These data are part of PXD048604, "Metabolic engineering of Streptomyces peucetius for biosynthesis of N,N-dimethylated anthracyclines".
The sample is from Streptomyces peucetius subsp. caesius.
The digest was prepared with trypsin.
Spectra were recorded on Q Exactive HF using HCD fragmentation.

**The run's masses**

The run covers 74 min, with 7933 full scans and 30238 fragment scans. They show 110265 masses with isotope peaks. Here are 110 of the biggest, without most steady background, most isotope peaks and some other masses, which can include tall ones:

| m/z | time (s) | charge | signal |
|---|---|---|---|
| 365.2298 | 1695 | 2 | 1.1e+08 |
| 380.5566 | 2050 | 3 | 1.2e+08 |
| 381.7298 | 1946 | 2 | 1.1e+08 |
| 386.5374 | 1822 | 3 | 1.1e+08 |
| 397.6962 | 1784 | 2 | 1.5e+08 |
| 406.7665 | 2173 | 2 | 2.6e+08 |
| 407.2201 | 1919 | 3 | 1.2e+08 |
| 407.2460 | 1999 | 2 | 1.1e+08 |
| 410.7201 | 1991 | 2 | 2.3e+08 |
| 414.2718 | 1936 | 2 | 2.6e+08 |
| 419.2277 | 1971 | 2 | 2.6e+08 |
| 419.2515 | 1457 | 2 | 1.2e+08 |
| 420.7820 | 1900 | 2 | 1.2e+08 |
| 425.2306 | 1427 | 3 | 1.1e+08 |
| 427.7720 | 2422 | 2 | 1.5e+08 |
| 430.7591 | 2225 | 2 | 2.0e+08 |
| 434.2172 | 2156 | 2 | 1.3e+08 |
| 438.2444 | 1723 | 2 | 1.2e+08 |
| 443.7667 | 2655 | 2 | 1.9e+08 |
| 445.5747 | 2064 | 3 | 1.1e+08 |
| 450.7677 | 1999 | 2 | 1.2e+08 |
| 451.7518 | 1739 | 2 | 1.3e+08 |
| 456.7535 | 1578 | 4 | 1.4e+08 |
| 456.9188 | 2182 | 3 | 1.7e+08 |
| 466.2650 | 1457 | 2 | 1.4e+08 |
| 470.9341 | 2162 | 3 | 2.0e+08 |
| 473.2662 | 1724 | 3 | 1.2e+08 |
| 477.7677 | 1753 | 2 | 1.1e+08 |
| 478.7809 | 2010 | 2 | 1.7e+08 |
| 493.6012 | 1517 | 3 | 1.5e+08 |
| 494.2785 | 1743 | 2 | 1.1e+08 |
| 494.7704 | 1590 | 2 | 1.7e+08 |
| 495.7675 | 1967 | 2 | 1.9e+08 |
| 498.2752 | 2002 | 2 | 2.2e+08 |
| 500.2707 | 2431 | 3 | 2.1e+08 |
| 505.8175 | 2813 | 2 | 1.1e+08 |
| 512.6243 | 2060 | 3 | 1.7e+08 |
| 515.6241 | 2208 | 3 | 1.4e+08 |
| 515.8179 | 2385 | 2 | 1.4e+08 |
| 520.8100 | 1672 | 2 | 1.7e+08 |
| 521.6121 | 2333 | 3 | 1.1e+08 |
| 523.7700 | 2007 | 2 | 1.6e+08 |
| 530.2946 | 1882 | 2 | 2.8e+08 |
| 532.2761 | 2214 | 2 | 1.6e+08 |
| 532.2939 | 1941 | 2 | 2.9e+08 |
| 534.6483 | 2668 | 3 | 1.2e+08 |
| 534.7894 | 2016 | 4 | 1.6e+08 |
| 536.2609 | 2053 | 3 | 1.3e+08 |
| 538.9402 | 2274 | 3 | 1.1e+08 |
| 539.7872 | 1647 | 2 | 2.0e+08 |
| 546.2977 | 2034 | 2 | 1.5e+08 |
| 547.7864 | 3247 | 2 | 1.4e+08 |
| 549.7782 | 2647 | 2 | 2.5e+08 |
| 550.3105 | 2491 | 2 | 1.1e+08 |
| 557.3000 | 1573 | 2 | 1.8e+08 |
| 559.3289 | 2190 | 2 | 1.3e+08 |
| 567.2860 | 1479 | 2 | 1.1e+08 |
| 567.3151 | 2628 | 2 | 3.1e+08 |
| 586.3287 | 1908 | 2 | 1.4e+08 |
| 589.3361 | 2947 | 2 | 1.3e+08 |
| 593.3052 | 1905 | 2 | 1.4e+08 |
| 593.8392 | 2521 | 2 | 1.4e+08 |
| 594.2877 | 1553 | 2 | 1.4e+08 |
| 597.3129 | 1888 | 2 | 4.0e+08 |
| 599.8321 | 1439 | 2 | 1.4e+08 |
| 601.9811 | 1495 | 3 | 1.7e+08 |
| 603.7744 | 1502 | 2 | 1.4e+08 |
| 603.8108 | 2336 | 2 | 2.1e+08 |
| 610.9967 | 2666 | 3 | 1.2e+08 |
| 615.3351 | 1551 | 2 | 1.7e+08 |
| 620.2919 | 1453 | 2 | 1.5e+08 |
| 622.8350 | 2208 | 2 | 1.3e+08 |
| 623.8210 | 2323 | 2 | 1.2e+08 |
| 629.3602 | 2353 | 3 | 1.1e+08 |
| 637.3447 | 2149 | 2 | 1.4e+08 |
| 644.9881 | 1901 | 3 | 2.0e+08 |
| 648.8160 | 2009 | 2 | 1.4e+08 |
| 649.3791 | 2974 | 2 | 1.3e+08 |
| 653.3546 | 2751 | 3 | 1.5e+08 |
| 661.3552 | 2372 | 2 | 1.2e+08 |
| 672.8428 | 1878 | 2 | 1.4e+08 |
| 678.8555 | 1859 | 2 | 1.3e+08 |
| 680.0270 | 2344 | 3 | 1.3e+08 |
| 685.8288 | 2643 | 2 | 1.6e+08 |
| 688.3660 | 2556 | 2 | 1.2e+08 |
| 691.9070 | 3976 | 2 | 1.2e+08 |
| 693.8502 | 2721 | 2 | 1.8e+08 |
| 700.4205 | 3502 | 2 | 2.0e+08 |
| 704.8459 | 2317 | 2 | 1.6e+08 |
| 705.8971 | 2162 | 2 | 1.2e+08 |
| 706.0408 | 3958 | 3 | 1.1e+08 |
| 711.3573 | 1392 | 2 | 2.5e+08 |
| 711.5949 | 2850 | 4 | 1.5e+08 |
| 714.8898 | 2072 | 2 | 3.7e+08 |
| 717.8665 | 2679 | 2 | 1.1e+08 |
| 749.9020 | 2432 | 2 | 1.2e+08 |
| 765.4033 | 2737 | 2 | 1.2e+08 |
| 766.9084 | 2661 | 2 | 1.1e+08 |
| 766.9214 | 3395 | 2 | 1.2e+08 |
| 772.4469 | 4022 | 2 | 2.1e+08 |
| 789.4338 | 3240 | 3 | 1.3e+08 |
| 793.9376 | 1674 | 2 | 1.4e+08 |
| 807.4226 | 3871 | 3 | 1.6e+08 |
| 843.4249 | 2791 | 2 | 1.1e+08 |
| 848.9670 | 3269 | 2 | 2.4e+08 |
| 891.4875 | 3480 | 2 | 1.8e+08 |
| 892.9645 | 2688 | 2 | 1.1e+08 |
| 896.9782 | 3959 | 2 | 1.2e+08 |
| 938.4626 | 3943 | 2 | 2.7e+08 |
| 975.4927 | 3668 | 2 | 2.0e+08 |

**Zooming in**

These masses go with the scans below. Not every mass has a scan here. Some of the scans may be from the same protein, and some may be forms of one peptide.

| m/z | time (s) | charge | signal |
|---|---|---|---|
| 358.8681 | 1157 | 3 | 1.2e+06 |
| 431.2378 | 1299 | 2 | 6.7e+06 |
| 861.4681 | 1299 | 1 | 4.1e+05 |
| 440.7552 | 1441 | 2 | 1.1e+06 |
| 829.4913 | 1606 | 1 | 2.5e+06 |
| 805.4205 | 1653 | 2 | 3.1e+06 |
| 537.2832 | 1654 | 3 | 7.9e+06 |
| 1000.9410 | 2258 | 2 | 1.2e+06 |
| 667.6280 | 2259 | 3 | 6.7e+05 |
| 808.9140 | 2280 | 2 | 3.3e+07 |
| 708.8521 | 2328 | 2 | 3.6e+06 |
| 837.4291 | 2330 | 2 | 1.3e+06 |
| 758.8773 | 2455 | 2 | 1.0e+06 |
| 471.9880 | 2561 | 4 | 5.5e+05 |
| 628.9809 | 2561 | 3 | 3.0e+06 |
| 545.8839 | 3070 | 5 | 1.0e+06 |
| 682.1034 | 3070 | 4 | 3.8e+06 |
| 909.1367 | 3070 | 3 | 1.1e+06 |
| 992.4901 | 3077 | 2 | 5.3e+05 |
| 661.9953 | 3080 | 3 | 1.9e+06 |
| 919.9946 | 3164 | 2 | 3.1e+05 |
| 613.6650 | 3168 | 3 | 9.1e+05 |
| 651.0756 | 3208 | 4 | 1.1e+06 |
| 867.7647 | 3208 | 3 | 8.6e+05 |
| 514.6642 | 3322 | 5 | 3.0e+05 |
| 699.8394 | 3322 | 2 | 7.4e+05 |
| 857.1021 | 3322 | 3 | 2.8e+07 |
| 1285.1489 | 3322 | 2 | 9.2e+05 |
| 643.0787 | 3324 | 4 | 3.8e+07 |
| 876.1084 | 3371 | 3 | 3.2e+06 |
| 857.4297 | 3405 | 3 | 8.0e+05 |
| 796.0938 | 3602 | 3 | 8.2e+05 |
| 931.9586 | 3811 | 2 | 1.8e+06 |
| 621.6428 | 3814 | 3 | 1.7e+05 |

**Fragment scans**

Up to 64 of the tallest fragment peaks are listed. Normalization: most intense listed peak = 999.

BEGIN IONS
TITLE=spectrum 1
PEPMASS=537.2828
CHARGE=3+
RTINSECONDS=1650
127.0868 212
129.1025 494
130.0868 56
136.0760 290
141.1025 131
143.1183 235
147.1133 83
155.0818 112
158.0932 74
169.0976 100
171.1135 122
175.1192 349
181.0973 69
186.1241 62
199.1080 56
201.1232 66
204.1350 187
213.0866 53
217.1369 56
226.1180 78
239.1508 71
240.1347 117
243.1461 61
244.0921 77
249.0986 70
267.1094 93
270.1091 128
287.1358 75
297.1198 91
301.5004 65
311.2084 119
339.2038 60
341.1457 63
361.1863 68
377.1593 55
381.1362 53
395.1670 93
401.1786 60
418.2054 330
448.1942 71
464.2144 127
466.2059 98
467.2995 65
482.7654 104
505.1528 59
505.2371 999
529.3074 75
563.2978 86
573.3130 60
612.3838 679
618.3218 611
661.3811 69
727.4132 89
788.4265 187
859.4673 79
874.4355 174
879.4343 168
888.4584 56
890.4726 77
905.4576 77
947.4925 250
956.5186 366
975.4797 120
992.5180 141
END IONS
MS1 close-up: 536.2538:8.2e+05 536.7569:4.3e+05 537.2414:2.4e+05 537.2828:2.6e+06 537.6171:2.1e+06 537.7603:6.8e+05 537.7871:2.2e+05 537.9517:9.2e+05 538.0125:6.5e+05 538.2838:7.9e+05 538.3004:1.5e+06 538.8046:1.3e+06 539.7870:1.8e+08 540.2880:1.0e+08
Call: GPDQQKPAGILSGGER [secure, 99%]
Ions assigned:
a2+	127.0868
int PA-CO	141.1025
int GI-CO	143.1183
b2+	155.0818
y1-NH3+	158.0932
int PA	169.0976
int GI	171.1135
y1+	175.1192
y3++	181.0973
int LS	201.1232
int PD	213.0866
int PAG	226.1180
int DQ	244.0921
b3+	270.1091
y2-NH3+	287.1358
int PAGI	339.2038
int PDQ	341.1457
y3+	361.1863
y4-NH3+	401.1786
y4+	418.2054
y5+	505.2371
y6+	618.3218
y8+	788.4265
y9+	859.4673
b9+	879.4343
y10+	956.5186
b10+	992.5180

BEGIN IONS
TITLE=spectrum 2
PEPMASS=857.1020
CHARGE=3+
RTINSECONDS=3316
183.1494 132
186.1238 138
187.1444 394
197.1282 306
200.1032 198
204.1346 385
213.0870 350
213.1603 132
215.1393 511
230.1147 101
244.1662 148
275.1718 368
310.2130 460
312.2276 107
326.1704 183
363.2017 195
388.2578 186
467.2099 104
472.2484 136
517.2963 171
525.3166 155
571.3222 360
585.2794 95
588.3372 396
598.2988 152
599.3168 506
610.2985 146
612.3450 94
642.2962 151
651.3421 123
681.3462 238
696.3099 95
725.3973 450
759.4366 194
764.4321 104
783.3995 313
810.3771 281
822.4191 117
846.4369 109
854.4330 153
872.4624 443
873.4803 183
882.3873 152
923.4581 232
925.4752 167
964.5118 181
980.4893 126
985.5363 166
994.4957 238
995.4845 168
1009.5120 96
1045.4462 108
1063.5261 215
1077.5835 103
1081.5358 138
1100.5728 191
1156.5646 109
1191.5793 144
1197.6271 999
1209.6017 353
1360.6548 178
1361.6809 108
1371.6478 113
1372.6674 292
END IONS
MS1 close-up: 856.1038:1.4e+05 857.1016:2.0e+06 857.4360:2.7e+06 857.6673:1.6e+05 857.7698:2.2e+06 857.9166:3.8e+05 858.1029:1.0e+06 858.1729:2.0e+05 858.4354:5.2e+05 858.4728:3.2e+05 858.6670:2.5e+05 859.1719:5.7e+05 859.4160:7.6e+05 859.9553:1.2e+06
Call: LTIWGNHSATQYPDIFHAEIAGK [secure, 99%]
Ions assigned:
y2-H2O+	186.1238
a2+	187.1444
b2-H2O+	197.1282
y2+	204.1346
int PD	213.0870
b2+	215.1393
int TQ	230.1147
y3+	275.1718
b3-H2O+	310.2130
int PDI	326.1704
y7++	363.2017
y4+	388.2578
y5+	517.2963
b5+	571.3222
y6+	588.3372
y11++	599.3168
int PDIFH	610.2985
y7+	725.3973
b7+	822.4191
y8+	872.4624
b9+	980.4893
y9+	985.5363
b10-H2O+	1063.5261
b10+	1081.5358
y10+	1100.5728
b11-H2O+	1191.5793
y11+	1197.6271
b11+	1209.6017
b12+	1372.6674

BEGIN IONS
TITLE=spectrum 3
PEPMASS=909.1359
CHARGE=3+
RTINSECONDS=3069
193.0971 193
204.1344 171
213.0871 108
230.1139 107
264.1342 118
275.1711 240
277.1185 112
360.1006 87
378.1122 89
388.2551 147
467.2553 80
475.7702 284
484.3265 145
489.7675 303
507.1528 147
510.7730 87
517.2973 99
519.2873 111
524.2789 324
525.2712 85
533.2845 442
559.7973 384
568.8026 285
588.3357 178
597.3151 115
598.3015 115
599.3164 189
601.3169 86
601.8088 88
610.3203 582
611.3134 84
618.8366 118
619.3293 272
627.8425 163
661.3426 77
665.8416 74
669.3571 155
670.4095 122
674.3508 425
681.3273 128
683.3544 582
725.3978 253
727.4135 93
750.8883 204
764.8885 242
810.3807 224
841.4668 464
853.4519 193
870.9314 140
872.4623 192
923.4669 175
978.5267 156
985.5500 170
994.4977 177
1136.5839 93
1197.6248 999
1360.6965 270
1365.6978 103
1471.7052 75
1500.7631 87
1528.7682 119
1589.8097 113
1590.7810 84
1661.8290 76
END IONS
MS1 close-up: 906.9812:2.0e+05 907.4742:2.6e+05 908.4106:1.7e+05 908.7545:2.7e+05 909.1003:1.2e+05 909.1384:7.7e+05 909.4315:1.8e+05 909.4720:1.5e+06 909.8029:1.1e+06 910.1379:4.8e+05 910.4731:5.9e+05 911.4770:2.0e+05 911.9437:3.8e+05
Compared with scan 2, the neutral mass is about 156.10 Da heavier. The peaks in common include scan 2's y4+, y5+, y6+, y7+, y8+, y9+, y11+ and y11++. Moved by the same mass: scan 2's b7+ to 978.5267 (b8+ here), b9+ to 1136.5839 (b10+ here), b11+ to 1365.6978 (b12+ here), b12+ to 1528.7682 (b13+ here).
Call: RLTIWGNHSATQYPDIFHAEIAGK [secure, 99%]
Ions assigned:
y2+	204.1344
int PD	213.0871
int TQ	230.1139
y3+	275.1711
y4+	388.2551
b4+	484.3265
b8++	489.7675
y5+	517.2973
b9-H2O++	524.2789
b9++	533.2845
b10-H2O++	559.7973
b10++	568.8026
y6+	588.3357
y11++	599.3164
b11-H2O++	610.3203
b11++	619.3293
b5+	670.4095
b12-H2O++	674.3508
b12++	683.3544
y7+	725.3978
b13++	764.8885
b7+	841.4668
b15++	870.9314
y8+	872.4623
b8+	978.5267
y9+	985.5500
b10+	1136.5839
y11+	1197.6248
y12+	1360.6965
b12+	1365.6978
y13-NH3+	1471.7052
a13+	1500.7631
b13+	1528.7682
y14+	1589.8097

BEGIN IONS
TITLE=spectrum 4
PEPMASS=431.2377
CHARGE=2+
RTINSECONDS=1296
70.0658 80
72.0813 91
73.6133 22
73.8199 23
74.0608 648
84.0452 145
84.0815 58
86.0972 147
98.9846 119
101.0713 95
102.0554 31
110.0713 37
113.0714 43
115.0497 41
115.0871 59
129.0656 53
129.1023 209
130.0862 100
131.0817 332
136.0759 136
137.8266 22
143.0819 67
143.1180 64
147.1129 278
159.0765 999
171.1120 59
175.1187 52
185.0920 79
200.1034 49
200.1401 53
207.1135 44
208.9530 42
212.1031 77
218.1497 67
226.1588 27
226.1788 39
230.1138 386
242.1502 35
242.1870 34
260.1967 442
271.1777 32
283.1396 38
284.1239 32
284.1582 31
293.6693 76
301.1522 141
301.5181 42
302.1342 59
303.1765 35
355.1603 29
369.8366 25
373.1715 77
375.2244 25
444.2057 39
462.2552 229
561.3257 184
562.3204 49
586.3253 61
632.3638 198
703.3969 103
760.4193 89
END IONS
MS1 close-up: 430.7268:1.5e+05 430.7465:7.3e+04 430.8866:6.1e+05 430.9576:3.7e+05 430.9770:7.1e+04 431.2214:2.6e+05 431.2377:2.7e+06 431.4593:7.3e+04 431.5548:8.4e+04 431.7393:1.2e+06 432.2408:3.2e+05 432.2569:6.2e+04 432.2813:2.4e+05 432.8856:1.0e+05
Call: TGAAVSDIK [secure, 99%]
Ions assigned:
immonium V	72.0813
a1+	74.0608
immonium K-NH3	84.0815
immonium L/I	86.0972
int GA-CO	101.0713
int AA-CO	115.0871
int GA	129.0656
y1-H2O+	129.1023
y1-NH3+	130.0862
a2+	131.0817
int AA	143.0819
int AV-CO	143.1180
y1+	147.1129
b2+	159.0765
int AV	171.1120
int GAA	200.1034
b3-H2O+	212.1031
b3+	230.1138
int AAV	242.1502
y2-H2O+	242.1870
y2+	260.1967
b4-H2O+	283.1396
int VSD-H2O	284.1239
b4+	301.1522
int VSD	302.1342
int AVSD	373.1715
y3+	375.2244
y4+	462.2552
y5+	561.3257
y6+	632.3638
y7+	703.3969
y8+	760.4193

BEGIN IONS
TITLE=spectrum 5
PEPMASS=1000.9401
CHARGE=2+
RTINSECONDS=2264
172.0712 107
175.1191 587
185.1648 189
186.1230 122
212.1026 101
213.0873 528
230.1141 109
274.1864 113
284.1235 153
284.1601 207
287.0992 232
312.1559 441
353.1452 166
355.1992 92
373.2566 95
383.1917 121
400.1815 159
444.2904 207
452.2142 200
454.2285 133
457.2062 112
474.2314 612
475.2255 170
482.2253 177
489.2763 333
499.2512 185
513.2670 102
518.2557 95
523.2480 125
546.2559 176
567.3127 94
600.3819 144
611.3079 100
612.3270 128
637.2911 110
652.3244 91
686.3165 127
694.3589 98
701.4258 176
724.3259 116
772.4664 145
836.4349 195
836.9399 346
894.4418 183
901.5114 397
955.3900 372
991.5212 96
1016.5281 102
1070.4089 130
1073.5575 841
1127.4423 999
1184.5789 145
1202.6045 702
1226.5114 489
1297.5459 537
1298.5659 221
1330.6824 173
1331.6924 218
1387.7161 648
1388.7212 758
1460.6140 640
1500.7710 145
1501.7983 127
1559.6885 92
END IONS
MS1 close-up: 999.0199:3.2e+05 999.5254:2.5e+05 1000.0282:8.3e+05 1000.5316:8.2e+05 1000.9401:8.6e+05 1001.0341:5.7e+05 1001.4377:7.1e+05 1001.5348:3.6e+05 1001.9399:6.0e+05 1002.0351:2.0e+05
Call: ASAPDVYAVGDC(+57.02)ASYPSDR [secure, 99%]
Ions assigned:
y1+	175.1191
b3-H2O+	212.1026
b3+	230.1141
int APD	284.1235
int PDV	312.1559
int APDV	383.1917
y4-NH3+	457.2062
y4+	474.2314
b6-H2O+	523.2480
int PDVYA	546.2559
y5+	637.2911
b7-H2O+	686.3165
y6+	724.3259
y8+	955.3900
y9+	1070.4089
y10+	1127.4423
y11+	1226.5114
y12+	1297.5459
y13+	1460.6140
y14+	1559.6885
Another precursor seems to contribute: VLDGNLGKEGDEATGVAVVR (2+), giving y2+ 274.1864, y3+ 373.2566, y4+ 444.2904, b5+ 499.2512, y6+ 600.3819, y7+ 701.4258, y8+ 772.4664, y9+ 901.5114, y11+ 1073.5575, y12+ 1202.6045, y14+ 1387.7161

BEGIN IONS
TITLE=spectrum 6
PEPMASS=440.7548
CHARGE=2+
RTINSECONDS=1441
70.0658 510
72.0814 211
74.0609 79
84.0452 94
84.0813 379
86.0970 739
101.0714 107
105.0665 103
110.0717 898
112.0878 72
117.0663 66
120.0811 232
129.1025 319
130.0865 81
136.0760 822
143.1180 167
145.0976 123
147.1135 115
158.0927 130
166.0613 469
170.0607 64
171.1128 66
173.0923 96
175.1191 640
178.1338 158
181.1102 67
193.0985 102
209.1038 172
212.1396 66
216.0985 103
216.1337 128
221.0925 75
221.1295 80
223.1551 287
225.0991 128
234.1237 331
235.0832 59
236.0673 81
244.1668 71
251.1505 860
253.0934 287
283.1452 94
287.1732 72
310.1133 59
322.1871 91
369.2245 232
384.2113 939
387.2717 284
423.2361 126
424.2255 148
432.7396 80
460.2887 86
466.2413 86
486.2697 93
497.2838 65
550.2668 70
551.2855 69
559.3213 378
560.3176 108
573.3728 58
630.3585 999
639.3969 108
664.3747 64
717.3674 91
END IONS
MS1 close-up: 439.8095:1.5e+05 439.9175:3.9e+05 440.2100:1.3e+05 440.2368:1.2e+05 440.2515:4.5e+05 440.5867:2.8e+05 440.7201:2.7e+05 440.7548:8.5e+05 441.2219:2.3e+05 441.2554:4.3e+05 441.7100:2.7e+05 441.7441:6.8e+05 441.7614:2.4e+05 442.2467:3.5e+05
Call: LHAGDVIR [secure, 99%]
Ions assigned:
immonium V	72.0814
immonium L/I	86.0970
immonium H	110.0717
immonium R-NH3	112.0878
y1-NH3+	158.0927
y1+	175.1191
int HA-CO	181.1102
int HA	209.1038
a2+	223.1551
b2+	251.1505
b3+	322.1871
y7++	384.2113
y3+	387.2717
y5+	559.3213
y6+	630.3585

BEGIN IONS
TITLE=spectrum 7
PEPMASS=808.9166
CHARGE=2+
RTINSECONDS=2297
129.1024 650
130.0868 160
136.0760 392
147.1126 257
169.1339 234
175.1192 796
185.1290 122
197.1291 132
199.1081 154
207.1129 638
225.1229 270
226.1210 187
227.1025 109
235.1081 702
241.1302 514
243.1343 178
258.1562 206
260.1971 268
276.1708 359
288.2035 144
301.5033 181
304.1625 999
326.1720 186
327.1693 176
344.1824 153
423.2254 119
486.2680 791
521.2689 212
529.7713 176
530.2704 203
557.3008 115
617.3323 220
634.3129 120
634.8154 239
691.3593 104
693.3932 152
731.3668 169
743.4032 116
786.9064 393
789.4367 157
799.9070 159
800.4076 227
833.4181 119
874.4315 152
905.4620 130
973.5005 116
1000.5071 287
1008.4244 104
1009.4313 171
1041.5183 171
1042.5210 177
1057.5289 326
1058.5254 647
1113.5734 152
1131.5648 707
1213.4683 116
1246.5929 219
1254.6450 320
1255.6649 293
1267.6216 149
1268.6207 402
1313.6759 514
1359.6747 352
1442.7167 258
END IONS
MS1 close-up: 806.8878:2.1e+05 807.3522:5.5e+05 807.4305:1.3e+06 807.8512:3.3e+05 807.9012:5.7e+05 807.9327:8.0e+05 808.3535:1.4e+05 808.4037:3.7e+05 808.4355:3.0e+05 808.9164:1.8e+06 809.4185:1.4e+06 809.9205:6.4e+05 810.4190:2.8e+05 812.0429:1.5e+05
Call: TRIDASVQELAEER [secure, 99%]
Ions assigned:
y1+	175.1192
b2-NH3+	241.1302
b2+	258.1562
y2+	304.1625
b4+	486.2680
b5+	557.3008
y5+	617.3323
b7+	743.4032
precursor-H2O++	799.9070
precursor-NH3++	800.4076
y7+	874.4315
y8+	973.5005
b9+	1000.5071
y9-H2O+	1042.5210
y10+	1131.5648
y11+	1246.5929
b12+	1313.6759
y12+	1359.6747
b13+	1442.7167

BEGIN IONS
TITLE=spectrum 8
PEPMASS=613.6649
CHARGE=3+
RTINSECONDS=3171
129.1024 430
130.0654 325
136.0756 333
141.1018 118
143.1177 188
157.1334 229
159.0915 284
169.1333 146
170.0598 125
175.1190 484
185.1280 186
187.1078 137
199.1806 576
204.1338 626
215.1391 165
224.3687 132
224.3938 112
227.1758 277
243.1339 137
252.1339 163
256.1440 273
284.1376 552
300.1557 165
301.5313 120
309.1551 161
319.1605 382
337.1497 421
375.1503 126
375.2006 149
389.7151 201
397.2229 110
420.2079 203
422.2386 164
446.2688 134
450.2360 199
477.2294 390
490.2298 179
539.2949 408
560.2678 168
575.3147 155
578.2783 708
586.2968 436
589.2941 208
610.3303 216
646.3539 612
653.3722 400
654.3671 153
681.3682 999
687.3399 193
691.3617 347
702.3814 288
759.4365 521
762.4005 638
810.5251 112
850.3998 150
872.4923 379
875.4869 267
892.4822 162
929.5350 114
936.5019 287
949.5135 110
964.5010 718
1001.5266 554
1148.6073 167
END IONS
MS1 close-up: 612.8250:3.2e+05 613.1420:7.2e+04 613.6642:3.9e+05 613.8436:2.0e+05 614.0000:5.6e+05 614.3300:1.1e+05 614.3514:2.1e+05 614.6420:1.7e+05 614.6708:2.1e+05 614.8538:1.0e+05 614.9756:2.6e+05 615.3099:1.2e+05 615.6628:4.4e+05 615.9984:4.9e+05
Call: LRGPDAAPWLAITGTN(+0.98)GK [secure, 99%]
Ions assigned:
y1-H2O+	129.1024
immonium W	159.0915
y2-NH3+	187.1078
y2+	204.1338
y3+	319.1605
int TGTN(+0.98)	375.1503
b8++	389.7151
int PWL	397.2229
y4+	420.2079
y5+	477.2294
b5+	539.2949
y6-H2O+	560.2678
y6+	578.2783
b6+	610.3303
a7+	653.3722
b7+	681.3682
y7+	691.3617
y8+	762.4005
y9+	875.4869
a9+	936.5019
b9+	964.5010
b11+	1148.6073

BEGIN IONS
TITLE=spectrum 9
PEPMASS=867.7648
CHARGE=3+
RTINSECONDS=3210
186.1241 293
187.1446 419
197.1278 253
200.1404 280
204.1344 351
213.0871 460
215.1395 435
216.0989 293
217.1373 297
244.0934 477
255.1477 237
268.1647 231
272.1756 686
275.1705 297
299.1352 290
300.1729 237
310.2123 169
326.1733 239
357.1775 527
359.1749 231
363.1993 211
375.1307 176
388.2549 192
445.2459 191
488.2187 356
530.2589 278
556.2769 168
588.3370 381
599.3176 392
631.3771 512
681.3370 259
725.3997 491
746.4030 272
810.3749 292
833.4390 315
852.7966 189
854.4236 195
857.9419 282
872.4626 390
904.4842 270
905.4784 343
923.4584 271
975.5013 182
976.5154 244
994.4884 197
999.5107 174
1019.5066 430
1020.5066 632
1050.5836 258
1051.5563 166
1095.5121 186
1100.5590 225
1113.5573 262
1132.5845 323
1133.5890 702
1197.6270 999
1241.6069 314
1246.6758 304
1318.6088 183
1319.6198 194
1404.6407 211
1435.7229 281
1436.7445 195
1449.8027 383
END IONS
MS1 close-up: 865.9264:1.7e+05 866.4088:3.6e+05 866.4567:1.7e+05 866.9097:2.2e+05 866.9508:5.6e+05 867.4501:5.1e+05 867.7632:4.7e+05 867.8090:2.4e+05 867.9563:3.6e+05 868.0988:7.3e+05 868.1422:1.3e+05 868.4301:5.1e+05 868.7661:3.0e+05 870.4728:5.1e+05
Against scan 2, this peptide measures about 31.99 Da heavier. Shared peaks include that scan's y4+, y6+, y7+, y7++, y8+, y10+, y11+ and y11++. Moved by the same mass: scan 2's b7+ to 854.4236, b11+ to 1241.6069, b12+ to 1404.6407.
Call: LTIW(+31.99)GNHSATQYPDIFHAEIAGK [probable, 85%]
Ions assigned:
y2-H2O+	186.1241
a2+	187.1446
b2-H2O+	197.1278
y2+	204.1344
b2+	215.1395
y3+	275.1705
b3-H2O+	310.2123
int PDI	326.1733
y7++	363.1993
y4+	388.2549
y6+	588.3370
y11++	599.3176
int PDIFHA	681.3370
y7+	725.3997
b7+	854.4236
y8+	872.4626
b9-H2O+	994.4884
y19-H2O++	1019.5066
b10-H2O+	1095.5121
y10+	1100.5590
y11+	1197.6270
b11+	1241.6069
b12+	1404.6407

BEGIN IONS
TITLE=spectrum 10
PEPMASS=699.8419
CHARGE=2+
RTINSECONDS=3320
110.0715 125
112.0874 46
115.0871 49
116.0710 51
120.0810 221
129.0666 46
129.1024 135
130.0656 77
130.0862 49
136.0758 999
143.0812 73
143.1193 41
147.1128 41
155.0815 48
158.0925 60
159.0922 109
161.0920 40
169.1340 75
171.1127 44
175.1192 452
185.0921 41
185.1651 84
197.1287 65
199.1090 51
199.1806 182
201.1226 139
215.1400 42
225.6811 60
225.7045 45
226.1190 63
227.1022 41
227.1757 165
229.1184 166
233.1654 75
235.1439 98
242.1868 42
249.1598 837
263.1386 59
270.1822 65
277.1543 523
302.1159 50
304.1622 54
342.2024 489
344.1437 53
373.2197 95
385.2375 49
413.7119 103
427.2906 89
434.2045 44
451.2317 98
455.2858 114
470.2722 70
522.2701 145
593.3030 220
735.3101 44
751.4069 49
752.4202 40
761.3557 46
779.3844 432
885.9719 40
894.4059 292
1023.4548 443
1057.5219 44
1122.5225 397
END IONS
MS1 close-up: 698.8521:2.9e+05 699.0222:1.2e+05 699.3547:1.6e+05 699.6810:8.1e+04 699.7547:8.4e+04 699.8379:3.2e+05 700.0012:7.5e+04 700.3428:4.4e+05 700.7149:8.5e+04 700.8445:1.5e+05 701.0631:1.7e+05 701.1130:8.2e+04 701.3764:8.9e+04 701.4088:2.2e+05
Call: LYVEDWAAFER [secure, 99%]
Ions assigned:
immonium R-NH3	112.0874
int AA-CO	115.0871
immonium F	120.0810
immonium Y	136.0758
int AA	143.0812
y1-NH3+	158.0925
immonium W	159.0922
y1+	175.1192
int VE-CO	201.1226
int VE	229.1184
int YV-CO	235.1439
a2+	249.1598
int YV	263.1386
b2+	277.1543
int DW	302.1159
y2+	304.1622
int VED	344.1437
y3-NH3+	434.2045
y3+	451.2317
y4+	522.2701
y5+	593.3030
y6+	779.3844
y7+	894.4059
y8+	1023.4548
y9+	1122.5225

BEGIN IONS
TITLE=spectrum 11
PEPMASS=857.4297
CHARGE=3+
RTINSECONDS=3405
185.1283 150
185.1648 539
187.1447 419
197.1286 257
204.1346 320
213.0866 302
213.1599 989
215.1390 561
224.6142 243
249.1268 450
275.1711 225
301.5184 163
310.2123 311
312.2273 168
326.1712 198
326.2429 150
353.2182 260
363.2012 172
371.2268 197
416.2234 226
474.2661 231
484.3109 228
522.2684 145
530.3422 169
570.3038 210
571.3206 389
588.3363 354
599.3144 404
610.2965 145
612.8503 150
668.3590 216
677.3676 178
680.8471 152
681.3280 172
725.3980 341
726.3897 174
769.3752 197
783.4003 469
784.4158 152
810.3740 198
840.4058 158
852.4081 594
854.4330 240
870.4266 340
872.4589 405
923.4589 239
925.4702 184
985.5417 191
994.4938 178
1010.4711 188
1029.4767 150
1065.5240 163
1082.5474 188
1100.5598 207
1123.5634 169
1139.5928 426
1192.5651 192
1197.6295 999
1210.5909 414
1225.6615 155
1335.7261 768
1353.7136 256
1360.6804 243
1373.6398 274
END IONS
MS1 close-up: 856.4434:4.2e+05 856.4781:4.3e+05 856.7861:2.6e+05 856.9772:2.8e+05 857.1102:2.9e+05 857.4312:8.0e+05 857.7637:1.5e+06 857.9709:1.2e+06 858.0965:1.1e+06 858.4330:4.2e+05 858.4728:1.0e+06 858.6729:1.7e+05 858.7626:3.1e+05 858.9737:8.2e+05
Compared with scan 2, the neutral mass is about 0.98 Da heavier. Shared peaks include scan 2's y6+, y7+, y7++, y8+, y9+, y10+, y11+ and y11++. Moved by the same mass: scan 2's b11+ to 1210.5909, b12+ to 1373.6398.
Call: LTIWGN(+0.98)HSATQYPDIFHAEIAGK [favoured, 70%] or LTIWGNHSATQ(+0.98)YPDIFHAEIAGK [outside chance, 20%]
Ions assigned (first sequence):
int IA	185.1283
a2+	187.1447
b2-H2O+	197.1286
y2+	204.1346
int PD	213.0866
b2+	215.1390
y3+	275.1711
b3-H2O+	310.2123
int PDI	326.1712
y7++	363.2012
y4-NH3+	371.2268
b5+	571.3206
y6+	588.3363
y11++	599.3144
int PDIFH	610.2965
y12++	680.8471
y7+	725.3980
y8+	872.4589
b16++	923.4589
y9+	985.5417
b10+	1082.5474
y10+	1100.5598
b11-H2O+	1192.5651
y11+	1197.6295
b11+	1210.5909
y12+	1360.6804
b12+	1373.6398

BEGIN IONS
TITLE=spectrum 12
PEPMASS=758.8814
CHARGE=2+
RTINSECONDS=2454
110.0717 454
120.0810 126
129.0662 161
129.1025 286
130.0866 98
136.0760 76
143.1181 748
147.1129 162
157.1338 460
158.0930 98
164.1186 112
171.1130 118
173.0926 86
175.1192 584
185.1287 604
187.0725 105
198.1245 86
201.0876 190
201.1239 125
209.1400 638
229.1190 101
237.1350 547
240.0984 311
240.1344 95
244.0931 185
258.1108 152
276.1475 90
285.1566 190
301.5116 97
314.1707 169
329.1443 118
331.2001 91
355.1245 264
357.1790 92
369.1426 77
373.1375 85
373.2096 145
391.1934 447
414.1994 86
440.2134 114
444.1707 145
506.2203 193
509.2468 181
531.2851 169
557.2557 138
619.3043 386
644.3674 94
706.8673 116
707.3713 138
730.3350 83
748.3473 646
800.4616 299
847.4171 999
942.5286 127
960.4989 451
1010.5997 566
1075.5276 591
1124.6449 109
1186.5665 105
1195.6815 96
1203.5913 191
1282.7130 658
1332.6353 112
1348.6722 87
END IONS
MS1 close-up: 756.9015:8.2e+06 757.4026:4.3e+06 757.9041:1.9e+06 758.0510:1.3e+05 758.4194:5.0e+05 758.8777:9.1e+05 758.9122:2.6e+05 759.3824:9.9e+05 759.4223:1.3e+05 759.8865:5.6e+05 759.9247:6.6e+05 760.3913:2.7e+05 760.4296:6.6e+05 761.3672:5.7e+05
Call: IAEQDIVELDSER [secure, 99%]
Ions assigned:
a2+	157.1338
y1-NH3+	158.0930
int AE-CO	173.0926
y1+	175.1192
b2+	185.1287
int AE	201.0876
int DI-CO	201.1239
int DI	229.1190
int EQ-H2O	240.0984
int QD	244.0931
int EQ	258.1108
b3+	314.1707
int AEQ	329.1443
int EQD-H2O	355.1245
int QDI	357.1790
int EQD	373.1375
y3+	391.1934
int AEQD	444.1707
y4+	506.2203
b5+	557.2557
y5+	619.3043
y6-H2O+	730.3350
y6+	748.3473
y7+	847.4171
y8+	960.4989
y9+	1075.5276
y10-NH3+	1186.5665
y10+	1203.5913
y11+	1332.6353

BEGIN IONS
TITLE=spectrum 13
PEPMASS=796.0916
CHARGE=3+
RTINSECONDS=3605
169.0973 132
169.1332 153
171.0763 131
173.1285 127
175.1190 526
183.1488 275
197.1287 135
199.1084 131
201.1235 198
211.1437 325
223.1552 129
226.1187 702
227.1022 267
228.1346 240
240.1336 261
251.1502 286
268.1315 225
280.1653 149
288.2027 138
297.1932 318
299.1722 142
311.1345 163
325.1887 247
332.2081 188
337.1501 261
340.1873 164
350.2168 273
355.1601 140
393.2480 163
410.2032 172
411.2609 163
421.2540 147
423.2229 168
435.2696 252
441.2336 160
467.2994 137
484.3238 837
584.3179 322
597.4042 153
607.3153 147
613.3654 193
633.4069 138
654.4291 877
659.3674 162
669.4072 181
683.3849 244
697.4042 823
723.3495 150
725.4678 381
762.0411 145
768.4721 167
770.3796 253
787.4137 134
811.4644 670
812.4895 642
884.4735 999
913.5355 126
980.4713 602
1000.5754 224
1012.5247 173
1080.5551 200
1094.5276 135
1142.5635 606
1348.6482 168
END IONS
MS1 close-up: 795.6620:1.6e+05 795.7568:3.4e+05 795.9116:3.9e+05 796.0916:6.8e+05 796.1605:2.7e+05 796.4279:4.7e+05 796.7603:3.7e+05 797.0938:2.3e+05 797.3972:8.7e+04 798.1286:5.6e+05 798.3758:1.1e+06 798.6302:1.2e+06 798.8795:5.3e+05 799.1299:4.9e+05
Call: ASVSTPELTVVDDASTSAGIPVLR via the M+1 peak [probable, 90%]
Ions assigned:
y1+	175.1190
b3-H2O+	240.1336
y2+	288.2027
int PEL	340.1873
int TPEL	441.2336
y4-NH3+	467.2994
y4+	484.3238
y5+	597.4042
y6+	654.4291
y7+	725.4678
y8+	812.4895
y9+	913.5355
y10+	1000.5754
y20-NH3++	1012.5247

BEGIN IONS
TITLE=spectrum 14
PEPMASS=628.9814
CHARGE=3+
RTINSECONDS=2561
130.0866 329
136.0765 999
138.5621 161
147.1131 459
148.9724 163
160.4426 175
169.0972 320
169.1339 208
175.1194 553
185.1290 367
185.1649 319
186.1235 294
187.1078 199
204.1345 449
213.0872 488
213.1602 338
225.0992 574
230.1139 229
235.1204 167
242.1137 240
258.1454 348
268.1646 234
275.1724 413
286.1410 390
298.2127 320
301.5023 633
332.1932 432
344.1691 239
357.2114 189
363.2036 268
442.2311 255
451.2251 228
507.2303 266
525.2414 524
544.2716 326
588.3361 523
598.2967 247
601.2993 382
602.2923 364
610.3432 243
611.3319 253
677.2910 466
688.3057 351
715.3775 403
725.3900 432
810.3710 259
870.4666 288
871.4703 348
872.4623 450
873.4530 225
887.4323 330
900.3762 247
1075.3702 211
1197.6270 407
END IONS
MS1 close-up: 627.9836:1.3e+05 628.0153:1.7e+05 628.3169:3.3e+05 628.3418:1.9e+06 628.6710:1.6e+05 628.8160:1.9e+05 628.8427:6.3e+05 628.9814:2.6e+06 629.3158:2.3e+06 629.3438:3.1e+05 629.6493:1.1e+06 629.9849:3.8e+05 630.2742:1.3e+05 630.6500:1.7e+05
Relative to scan 2, this peptide measures about 684.36 Da lighter. The peaks in common include scan 2's y2+, y3+, y6+, y7+, y7++, y8+ and y11+. Shifted by that mass: scan 2's b11+ to 525.2414 (b5+ here), b12+ to 688.3057 (b6+ here).
Call: HSATQYPDIFHAEIAGK [secure, 99%]
Ions assigned:
y1-NH3+	130.0866
immonium Y	136.0765
y1+	147.1131
y2-H2O+	186.1235
y2-NH3+	187.1078
y2+	204.1345
b2+	225.0992
y3-NH3+	258.1454
y3+	275.1724
y7++	363.2036
b5+	525.2414
y6+	588.3361
b6+	688.3057
y7+	725.3900
y8+	872.4623
y11+	1197.6270

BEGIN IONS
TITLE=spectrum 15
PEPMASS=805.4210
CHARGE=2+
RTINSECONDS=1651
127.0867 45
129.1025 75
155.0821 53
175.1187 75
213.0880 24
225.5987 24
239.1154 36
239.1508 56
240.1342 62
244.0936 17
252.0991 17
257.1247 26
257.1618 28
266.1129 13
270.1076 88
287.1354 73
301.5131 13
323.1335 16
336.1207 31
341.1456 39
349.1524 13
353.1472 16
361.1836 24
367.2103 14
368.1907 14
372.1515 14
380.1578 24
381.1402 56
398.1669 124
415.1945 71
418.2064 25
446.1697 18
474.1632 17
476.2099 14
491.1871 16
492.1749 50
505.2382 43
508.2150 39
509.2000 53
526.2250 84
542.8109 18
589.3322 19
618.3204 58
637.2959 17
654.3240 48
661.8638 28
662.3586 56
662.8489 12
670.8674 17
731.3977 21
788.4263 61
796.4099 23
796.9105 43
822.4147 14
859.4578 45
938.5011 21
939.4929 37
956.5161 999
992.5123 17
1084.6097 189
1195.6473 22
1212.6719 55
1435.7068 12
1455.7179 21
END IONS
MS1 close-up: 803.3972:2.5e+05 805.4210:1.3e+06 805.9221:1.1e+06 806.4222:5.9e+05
Same neutral mass as scan 1, at another charge and at about the same time. Shared peaks include scan 1's y1+, y3+, y4+, y5+, y6+, y8+, y9+ and y10+.
Call: GPDQQKPAGILSGGER [secure, 99%]
Ions assigned:
a2+	127.0867
b2+	155.0821
y1+	175.1187
int PD	213.0880
int DQ	244.0936
b3-H2O+	252.0991
int QQ	257.1247
int QK	257.1618
b3+	270.1076
y2-NH3+	287.1354
int PDQ	341.1456
y3+	361.1836
int DQQ	372.1515
b4-H2O+	380.1578
b4-NH3+	381.1402
b4+	398.1669
y4+	418.2064
y5+	505.2382
b5-H2O+	508.2150
b5-NH3+	509.2000
b5+	526.2250
y11++	542.8109
y6+	618.3204
b6-NH3+	637.2959
b6+	654.3240
y13-H2O++	661.8638
y13-NH3++	662.3586
y13++	670.8674
y7+	731.3977
y8+	788.4263
precursor-H2O++	796.4099
precursor-NH3++	796.9105
b8+	822.4147
y9+	859.4578
y10-H2O+	938.5011
y10-NH3+	939.4929
y10+	956.5161
b10+	992.5123
y11+	1084.6097
y12-NH3+	1195.6473
y12+	1212.6719
b15+	1435.7068

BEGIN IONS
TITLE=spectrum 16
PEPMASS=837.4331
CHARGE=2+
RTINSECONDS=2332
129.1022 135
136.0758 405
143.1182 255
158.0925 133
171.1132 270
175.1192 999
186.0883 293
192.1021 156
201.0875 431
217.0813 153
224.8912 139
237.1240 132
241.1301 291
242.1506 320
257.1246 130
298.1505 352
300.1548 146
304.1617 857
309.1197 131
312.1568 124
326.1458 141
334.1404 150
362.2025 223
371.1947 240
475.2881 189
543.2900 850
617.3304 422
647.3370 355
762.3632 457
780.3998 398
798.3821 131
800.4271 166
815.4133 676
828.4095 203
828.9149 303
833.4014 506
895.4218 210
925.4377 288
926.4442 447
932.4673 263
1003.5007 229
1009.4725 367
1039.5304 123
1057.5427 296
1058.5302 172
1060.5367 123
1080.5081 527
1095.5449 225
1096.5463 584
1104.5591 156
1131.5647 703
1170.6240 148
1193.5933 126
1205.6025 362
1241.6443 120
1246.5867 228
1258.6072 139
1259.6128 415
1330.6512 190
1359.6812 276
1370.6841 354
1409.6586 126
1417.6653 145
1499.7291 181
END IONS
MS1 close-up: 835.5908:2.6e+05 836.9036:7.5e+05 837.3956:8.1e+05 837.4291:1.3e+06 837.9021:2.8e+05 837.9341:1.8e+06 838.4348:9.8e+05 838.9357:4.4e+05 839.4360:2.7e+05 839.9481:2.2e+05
Call: not identified

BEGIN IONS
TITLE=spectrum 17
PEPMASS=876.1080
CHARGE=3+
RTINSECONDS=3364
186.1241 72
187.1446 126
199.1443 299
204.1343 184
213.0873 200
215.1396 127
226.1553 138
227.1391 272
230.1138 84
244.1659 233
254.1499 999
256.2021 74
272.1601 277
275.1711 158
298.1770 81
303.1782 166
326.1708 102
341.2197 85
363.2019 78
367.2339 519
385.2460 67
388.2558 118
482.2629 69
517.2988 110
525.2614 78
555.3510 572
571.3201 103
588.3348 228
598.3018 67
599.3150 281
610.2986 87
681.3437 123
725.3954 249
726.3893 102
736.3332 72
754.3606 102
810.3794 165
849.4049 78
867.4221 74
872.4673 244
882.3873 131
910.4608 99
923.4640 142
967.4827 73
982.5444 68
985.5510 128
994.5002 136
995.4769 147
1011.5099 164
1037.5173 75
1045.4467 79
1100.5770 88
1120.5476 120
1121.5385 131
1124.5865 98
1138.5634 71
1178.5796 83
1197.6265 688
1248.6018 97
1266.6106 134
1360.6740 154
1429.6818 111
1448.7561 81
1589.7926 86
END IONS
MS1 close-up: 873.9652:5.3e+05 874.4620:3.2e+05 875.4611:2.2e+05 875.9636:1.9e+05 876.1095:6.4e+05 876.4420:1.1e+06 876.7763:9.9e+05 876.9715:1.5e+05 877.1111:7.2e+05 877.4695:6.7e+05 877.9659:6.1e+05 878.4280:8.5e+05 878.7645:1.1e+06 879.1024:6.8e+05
Against scan 2, the neutral mass is about 57.02 Da heavier. Recurring here: scan 2's y6+, y7+, y7++, y8+, y9+, y10+, y11+ and y11++. Shifted by that mass: scan 2's b2+ to 272.1601, b9+ to 1037.5173, b10+ to 1138.5634, b11+ to 1266.6106, b12+ to 1429.6818.
Call: (+57.02)-LTIWGNHSATQYPDIFHAEIAGK [favoured, 70%]
Ions assigned:
y2-H2O+	186.1241
int TI-CO	187.1446
y2+	204.1343
int PD	213.0873
int TI	215.1396
int TQ	230.1138
a2+	244.1659
b2-H2O+	254.1499
b2+	272.1601
y3+	275.1711
int PDI	326.1708
y7++	363.2019
b3-H2O+	367.2339
b3+	385.2460
y4+	388.2558
y5+	517.2988
b4+	571.3201
y6+	588.3348
y11++	599.3150
int PDIFH	610.2986
y7+	725.3954
y8+	872.4673
y9+	985.5510
b9+	1037.5173
y10+	1100.5770
b10-H2O+	1120.5476
y20++	1121.5385
b10+	1138.5634
y11+	1197.6265
b11-H2O+	1248.6018
b11+	1266.6106
y12+	1360.6740
b12+	1429.6818
y14+	1589.7926

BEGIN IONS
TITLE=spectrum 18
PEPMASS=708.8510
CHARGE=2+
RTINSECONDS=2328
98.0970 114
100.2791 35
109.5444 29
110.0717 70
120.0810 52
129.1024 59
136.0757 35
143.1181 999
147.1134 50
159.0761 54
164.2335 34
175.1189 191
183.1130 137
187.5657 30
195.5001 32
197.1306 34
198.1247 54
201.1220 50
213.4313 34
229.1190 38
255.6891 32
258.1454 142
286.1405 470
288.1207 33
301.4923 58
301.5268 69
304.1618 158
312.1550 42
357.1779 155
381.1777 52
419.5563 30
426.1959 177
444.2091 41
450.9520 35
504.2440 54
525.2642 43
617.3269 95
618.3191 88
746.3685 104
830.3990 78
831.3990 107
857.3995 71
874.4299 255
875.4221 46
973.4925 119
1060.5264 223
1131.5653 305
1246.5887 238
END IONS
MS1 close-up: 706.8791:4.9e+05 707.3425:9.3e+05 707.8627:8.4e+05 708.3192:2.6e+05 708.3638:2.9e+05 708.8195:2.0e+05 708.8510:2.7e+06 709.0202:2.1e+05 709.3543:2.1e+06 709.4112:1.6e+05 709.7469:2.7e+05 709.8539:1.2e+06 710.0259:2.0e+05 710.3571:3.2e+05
Relative to scan 7, the neutral mass is about 200.13 Da lighter. The peaks in common include that scan's y1+, y2+, y5+, y7+, y8+, y10+ and y11+. Moved by the same mass: that scan's b4+ to 286.1405 (b2+ here), b5+ to 357.1779 (b3+ here).
Call: (+57.02)-IDASVQELAEER [probable, 85%]
Ions assigned:
a1+	143.1181
int AS	159.0761
y1+	175.1189
a2+	258.1454
b2+	286.1405
y2+	304.1618
b3+	357.1779
b4-H2O+	426.1959
b4+	444.2091
y4+	504.2440
b5-H2O+	525.2642
y5+	617.3269
y6+	746.3685
y7-NH3+	857.3995
y7+	874.4299
y8+	973.4925
y9+	1060.5264
y10+	1131.5653
y11+	1246.5887

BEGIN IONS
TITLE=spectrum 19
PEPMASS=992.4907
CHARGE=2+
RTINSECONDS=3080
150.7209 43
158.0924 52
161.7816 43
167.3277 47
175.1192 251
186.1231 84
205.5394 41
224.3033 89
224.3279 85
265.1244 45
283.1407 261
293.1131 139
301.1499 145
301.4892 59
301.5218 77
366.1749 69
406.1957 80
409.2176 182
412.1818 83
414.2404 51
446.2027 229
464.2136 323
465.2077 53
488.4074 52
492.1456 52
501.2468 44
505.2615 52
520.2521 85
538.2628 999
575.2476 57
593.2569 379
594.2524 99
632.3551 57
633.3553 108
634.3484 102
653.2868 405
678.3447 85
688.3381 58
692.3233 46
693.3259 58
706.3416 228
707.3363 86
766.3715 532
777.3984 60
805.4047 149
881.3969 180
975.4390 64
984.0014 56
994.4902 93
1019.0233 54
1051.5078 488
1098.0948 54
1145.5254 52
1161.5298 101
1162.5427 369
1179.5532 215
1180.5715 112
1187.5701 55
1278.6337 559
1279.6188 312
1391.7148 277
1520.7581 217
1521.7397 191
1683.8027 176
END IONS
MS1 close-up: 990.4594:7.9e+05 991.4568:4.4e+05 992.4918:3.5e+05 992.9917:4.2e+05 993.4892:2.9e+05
Call: DGKYEIVQGLDIN(+0.98)EFSR [secure, 99%]
Ions assigned:
y1-NH3+	158.0924
y1+	175.1192
int GK	186.1231
b3-H2O+	283.1407
int YE	293.1131
b3+	301.1499
int YEI	406.1957
y3+	409.2176
b4-H2O+	446.2027
b4+	464.2136
int YEIV	505.2615
y4-H2O+	520.2521
y4+	538.2628
b5-H2O+	575.2476
b5+	593.2569
y5+	653.2868
a6+	678.3447
b6-H2O+	688.3381
b6+	706.3416
y6+	766.3715
b7+	805.4047
y7+	881.3969
y8+	994.4902
y9+	1051.5078
y10-NH3+	1162.5427
y10+	1179.5532
y11+	1278.6337
y12+	1391.7148
y13+	1520.7581
y14+	1683.8027

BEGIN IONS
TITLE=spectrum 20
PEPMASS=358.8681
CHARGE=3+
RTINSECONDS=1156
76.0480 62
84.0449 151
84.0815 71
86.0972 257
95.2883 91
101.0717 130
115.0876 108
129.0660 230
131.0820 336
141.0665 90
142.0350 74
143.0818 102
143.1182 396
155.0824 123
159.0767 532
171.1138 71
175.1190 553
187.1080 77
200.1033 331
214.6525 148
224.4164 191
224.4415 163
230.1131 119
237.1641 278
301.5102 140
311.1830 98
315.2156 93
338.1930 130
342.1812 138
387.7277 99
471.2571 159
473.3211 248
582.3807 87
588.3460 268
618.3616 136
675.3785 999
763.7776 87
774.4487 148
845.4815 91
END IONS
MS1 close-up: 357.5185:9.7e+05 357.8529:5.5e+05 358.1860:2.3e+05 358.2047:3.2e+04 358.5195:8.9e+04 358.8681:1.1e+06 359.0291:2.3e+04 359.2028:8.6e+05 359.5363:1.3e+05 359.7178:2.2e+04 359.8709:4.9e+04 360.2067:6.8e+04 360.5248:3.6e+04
Compared with scan 4, the neutral mass is about 213.12 Da heavier. Shared peaks include scan 4's b2+ and b3+. Moved by the same mass: that scan's y2+ to 473.3211 (y3+ here), y3+ to 588.3460 (y4+ here), y4+ to 675.3785 (y5+ here), y5+ to 774.4487 (y6+ here), y6+ to 845.4815 (y7+ here).
Call: TGAAVSDIK(+57.02)R [favoured, 75%]
Ions assigned:
immonium L/I	86.0972
int GA-CO	101.0717
int AA-CO	115.0876
int GA	129.0660
a2+	131.0820
b2-H2O+	141.0665
int AA	143.0818
int AV-CO	143.1182
b2+	159.0767
int AV	171.1138
y1+	175.1190
int VS	187.1080
int GAA	200.1033
b3+	230.1131
y3++	237.1641
y5++	338.1930
y6++	387.7277
y3+	473.3211
y4+	588.3460
y5+	675.3785
y6+	774.4487
y7+	845.4815

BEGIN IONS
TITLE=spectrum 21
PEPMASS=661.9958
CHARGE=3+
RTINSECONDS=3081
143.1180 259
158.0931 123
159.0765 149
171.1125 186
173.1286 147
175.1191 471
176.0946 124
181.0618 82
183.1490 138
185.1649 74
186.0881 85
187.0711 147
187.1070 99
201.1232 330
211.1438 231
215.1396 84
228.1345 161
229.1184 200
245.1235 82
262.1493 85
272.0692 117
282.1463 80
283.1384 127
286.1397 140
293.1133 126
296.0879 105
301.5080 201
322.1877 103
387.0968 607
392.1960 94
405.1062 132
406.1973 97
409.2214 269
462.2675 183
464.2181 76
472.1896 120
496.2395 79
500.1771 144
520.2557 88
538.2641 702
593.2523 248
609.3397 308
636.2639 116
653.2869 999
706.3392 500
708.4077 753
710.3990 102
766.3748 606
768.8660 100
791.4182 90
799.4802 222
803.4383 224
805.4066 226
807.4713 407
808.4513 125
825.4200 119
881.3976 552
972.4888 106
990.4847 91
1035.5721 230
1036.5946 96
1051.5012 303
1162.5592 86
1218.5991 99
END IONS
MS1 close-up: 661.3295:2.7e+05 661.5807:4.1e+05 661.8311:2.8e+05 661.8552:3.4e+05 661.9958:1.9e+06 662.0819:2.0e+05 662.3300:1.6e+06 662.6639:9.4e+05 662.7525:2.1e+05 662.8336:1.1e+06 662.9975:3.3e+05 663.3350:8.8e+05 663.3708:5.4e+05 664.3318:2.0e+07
Same neutral mass as scan 19, at another charge and at about the same time. Shared peaks include that scan's b7+, y1+, y3+, y4+, y5+, y6+, y7+ and y9+.
Call: DGKYEIVQGLDIN(+0.98)EFSR [secure, 99%]
Ions assigned:
int GL-CO	143.1180
y1-NH3+	158.0931
int GL	171.1125
y1+	175.1191
int QG	186.0881
int LD-CO	201.1232
int VQ	228.1345
int LD	229.1184
y2-NH3+	245.1235
y2+	262.1493
b3-H2O+	283.1384
int GLD	286.1397
int YE	293.1133
y3-NH3+	392.1960
int YEI	406.1973
y3+	409.2214
b4+	464.2181
y4-H2O+	520.2557
y4+	538.2641
b5+	593.2523
y5-NH3+	636.2639
y5+	653.2869
b6+	706.3392
y6+	766.3748
b7+	805.4066
y7+	881.3976
b9-H2O+	972.4888
b9+	990.4847
y9+	1051.5012
b11+	1218.5991

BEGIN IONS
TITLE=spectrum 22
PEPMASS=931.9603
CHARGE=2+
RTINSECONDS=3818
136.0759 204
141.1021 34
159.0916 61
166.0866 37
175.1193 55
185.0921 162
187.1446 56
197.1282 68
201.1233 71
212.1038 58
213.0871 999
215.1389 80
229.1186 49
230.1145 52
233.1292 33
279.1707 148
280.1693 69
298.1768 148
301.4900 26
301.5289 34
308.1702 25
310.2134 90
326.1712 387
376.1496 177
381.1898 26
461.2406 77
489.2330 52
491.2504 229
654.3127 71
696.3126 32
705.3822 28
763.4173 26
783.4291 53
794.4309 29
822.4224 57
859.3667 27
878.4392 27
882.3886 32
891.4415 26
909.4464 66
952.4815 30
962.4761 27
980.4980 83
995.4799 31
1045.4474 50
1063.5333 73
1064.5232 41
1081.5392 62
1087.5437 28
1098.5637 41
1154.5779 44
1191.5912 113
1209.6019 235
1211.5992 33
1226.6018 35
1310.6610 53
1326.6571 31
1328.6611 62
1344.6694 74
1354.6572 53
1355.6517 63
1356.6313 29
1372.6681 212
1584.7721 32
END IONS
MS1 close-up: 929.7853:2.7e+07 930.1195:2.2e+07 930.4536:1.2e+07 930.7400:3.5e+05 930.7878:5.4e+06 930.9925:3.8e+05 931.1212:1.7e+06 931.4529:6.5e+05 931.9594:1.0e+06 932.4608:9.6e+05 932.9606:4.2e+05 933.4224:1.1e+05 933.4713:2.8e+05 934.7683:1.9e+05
Against scan 2, this peptide measures about 706.38 Da lighter. Shared peaks include that scan's b2+, b7+, b9+, b10+, b11+ and b12+. Shifted by that mass: scan 2's y8+ to 166.0866 (y1+ here), y11+ to 491.2504 (y4+ here).
Call: LTIWGNHSATQYPDIF [secure, 99%]
Ions assigned:
immonium Y	136.0759
immonium W	159.0916
y1+	166.0866
a2+	187.1446
b2-H2O+	197.1282
b2+	215.1389
y2+	279.1707
b3-H2O+	310.2134
int PDI	326.1712
int YPD	376.1496
int YPDI	489.2330
y4+	491.2504
y5+	654.3127
a7+	794.4309
b7+	822.4224
b8-H2O+	891.4415
b9-H2O+	962.4761
b9+	980.4980
b10-H2O+	1063.5333
b10-NH3+	1064.5232
b10+	1081.5392
b11-H2O+	1191.5912
b11+	1209.6019
a12+	1344.6694
b12-H2O+	1354.6572
b12-NH3+	1355.6517
b12+	1372.6681

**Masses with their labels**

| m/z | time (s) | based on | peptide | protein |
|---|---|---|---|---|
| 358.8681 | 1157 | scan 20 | TGAAVSDIK(+57.02)R (uncertain) | mdh, if the peptide is right |
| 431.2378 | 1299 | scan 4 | TGAAVSDIK | mdh |
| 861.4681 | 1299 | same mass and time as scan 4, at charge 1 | TGAAVSDIK | mdh |
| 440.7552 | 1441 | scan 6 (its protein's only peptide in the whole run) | LHAGDVIR | endopeptidase La (A0ABY6IBA6) (rests on one peptide) |
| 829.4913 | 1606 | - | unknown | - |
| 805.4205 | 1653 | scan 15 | GPDQQKPAGILSGGER | - |
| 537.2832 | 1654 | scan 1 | GPDQQKPAGILSGGER | - |
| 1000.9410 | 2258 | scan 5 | ASAPDVYAVGDC(+57.02)ASYPSDR | - |
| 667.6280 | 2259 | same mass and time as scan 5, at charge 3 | ASAPDVYAVGDC(+57.02)ASYPSDR | - |
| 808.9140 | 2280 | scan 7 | TRIDASVQELAEER | mdh |
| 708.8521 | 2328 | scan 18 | (+57.02)-IDASVQELAEER | mdh |
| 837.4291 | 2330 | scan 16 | unknown | - |
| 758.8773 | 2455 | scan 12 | IAEQDIVELDSER | - |
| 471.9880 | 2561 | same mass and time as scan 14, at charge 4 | HSATQYPDIFHAEIAGK | mdh |
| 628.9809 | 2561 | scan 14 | HSATQYPDIFHAEIAGK | mdh |
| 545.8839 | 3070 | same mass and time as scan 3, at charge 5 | RLTIWGNHSATQYPDIFHAEIAGK | mdh |
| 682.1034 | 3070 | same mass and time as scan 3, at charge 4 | RLTIWGNHSATQYPDIFHAEIAGK | mdh |
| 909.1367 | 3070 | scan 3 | RLTIWGNHSATQYPDIFHAEIAGK | mdh |
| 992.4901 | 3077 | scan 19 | DGKYEIVQGLDIN(+0.98)EFSR | mdh |
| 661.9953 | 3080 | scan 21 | DGKYEIVQGLDIN(+0.98)EFSR | mdh |
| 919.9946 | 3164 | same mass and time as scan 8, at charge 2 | LRGPDAAPWLAITGTN(+0.98)GK | - |
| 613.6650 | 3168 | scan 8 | LRGPDAAPWLAITGTN(+0.98)GK | - |
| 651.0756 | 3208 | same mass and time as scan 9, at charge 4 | LTIW(+31.99)GNHSATQYPDIFHAEIAGK | mdh |
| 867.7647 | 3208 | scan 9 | LTIW(+31.99)GNHSATQYPDIFHAEIAGK | mdh |
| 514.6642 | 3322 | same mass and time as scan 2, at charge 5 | LTIWGNHSATQYPDIFHAEIAGK | mdh |
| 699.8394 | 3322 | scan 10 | LYVEDWAAFER | - |
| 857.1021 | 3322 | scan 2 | LTIWGNHSATQYPDIFHAEIAGK | mdh |
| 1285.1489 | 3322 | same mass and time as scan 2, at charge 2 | LTIWGNHSATQYPDIFHAEIAGK | mdh |
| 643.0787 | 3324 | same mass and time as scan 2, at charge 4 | LTIWGNHSATQYPDIFHAEIAGK | mdh |
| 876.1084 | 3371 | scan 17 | (+57.02)-LTIWGNHSATQYPDIFHAEIAGK (uncertain) | mdh, if the peptide is right |
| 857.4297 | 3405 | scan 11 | LTIWGN(+0.98)HSATQYPDIFHAEIAGK (site uncertain) | mdh |
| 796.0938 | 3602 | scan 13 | ASVSTPELTVVDDASTSAGIPVLR via the M+1 peak | - |
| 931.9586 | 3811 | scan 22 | LTIWGNHSATQYPDIF | mdh |
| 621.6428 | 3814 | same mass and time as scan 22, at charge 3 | LTIWGNHSATQYPDIF | mdh |

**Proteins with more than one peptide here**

- Scans 2, 3, 4, 7, 9, 11, 14, 18, 19, 21 and 22: 8 peptides of Malate dehydrogenase (mdh, A0ABY6IAB7). These scans cover residues 172-204 and 290-320 of its 329 residues. Scans 17 and 20 may belong here too.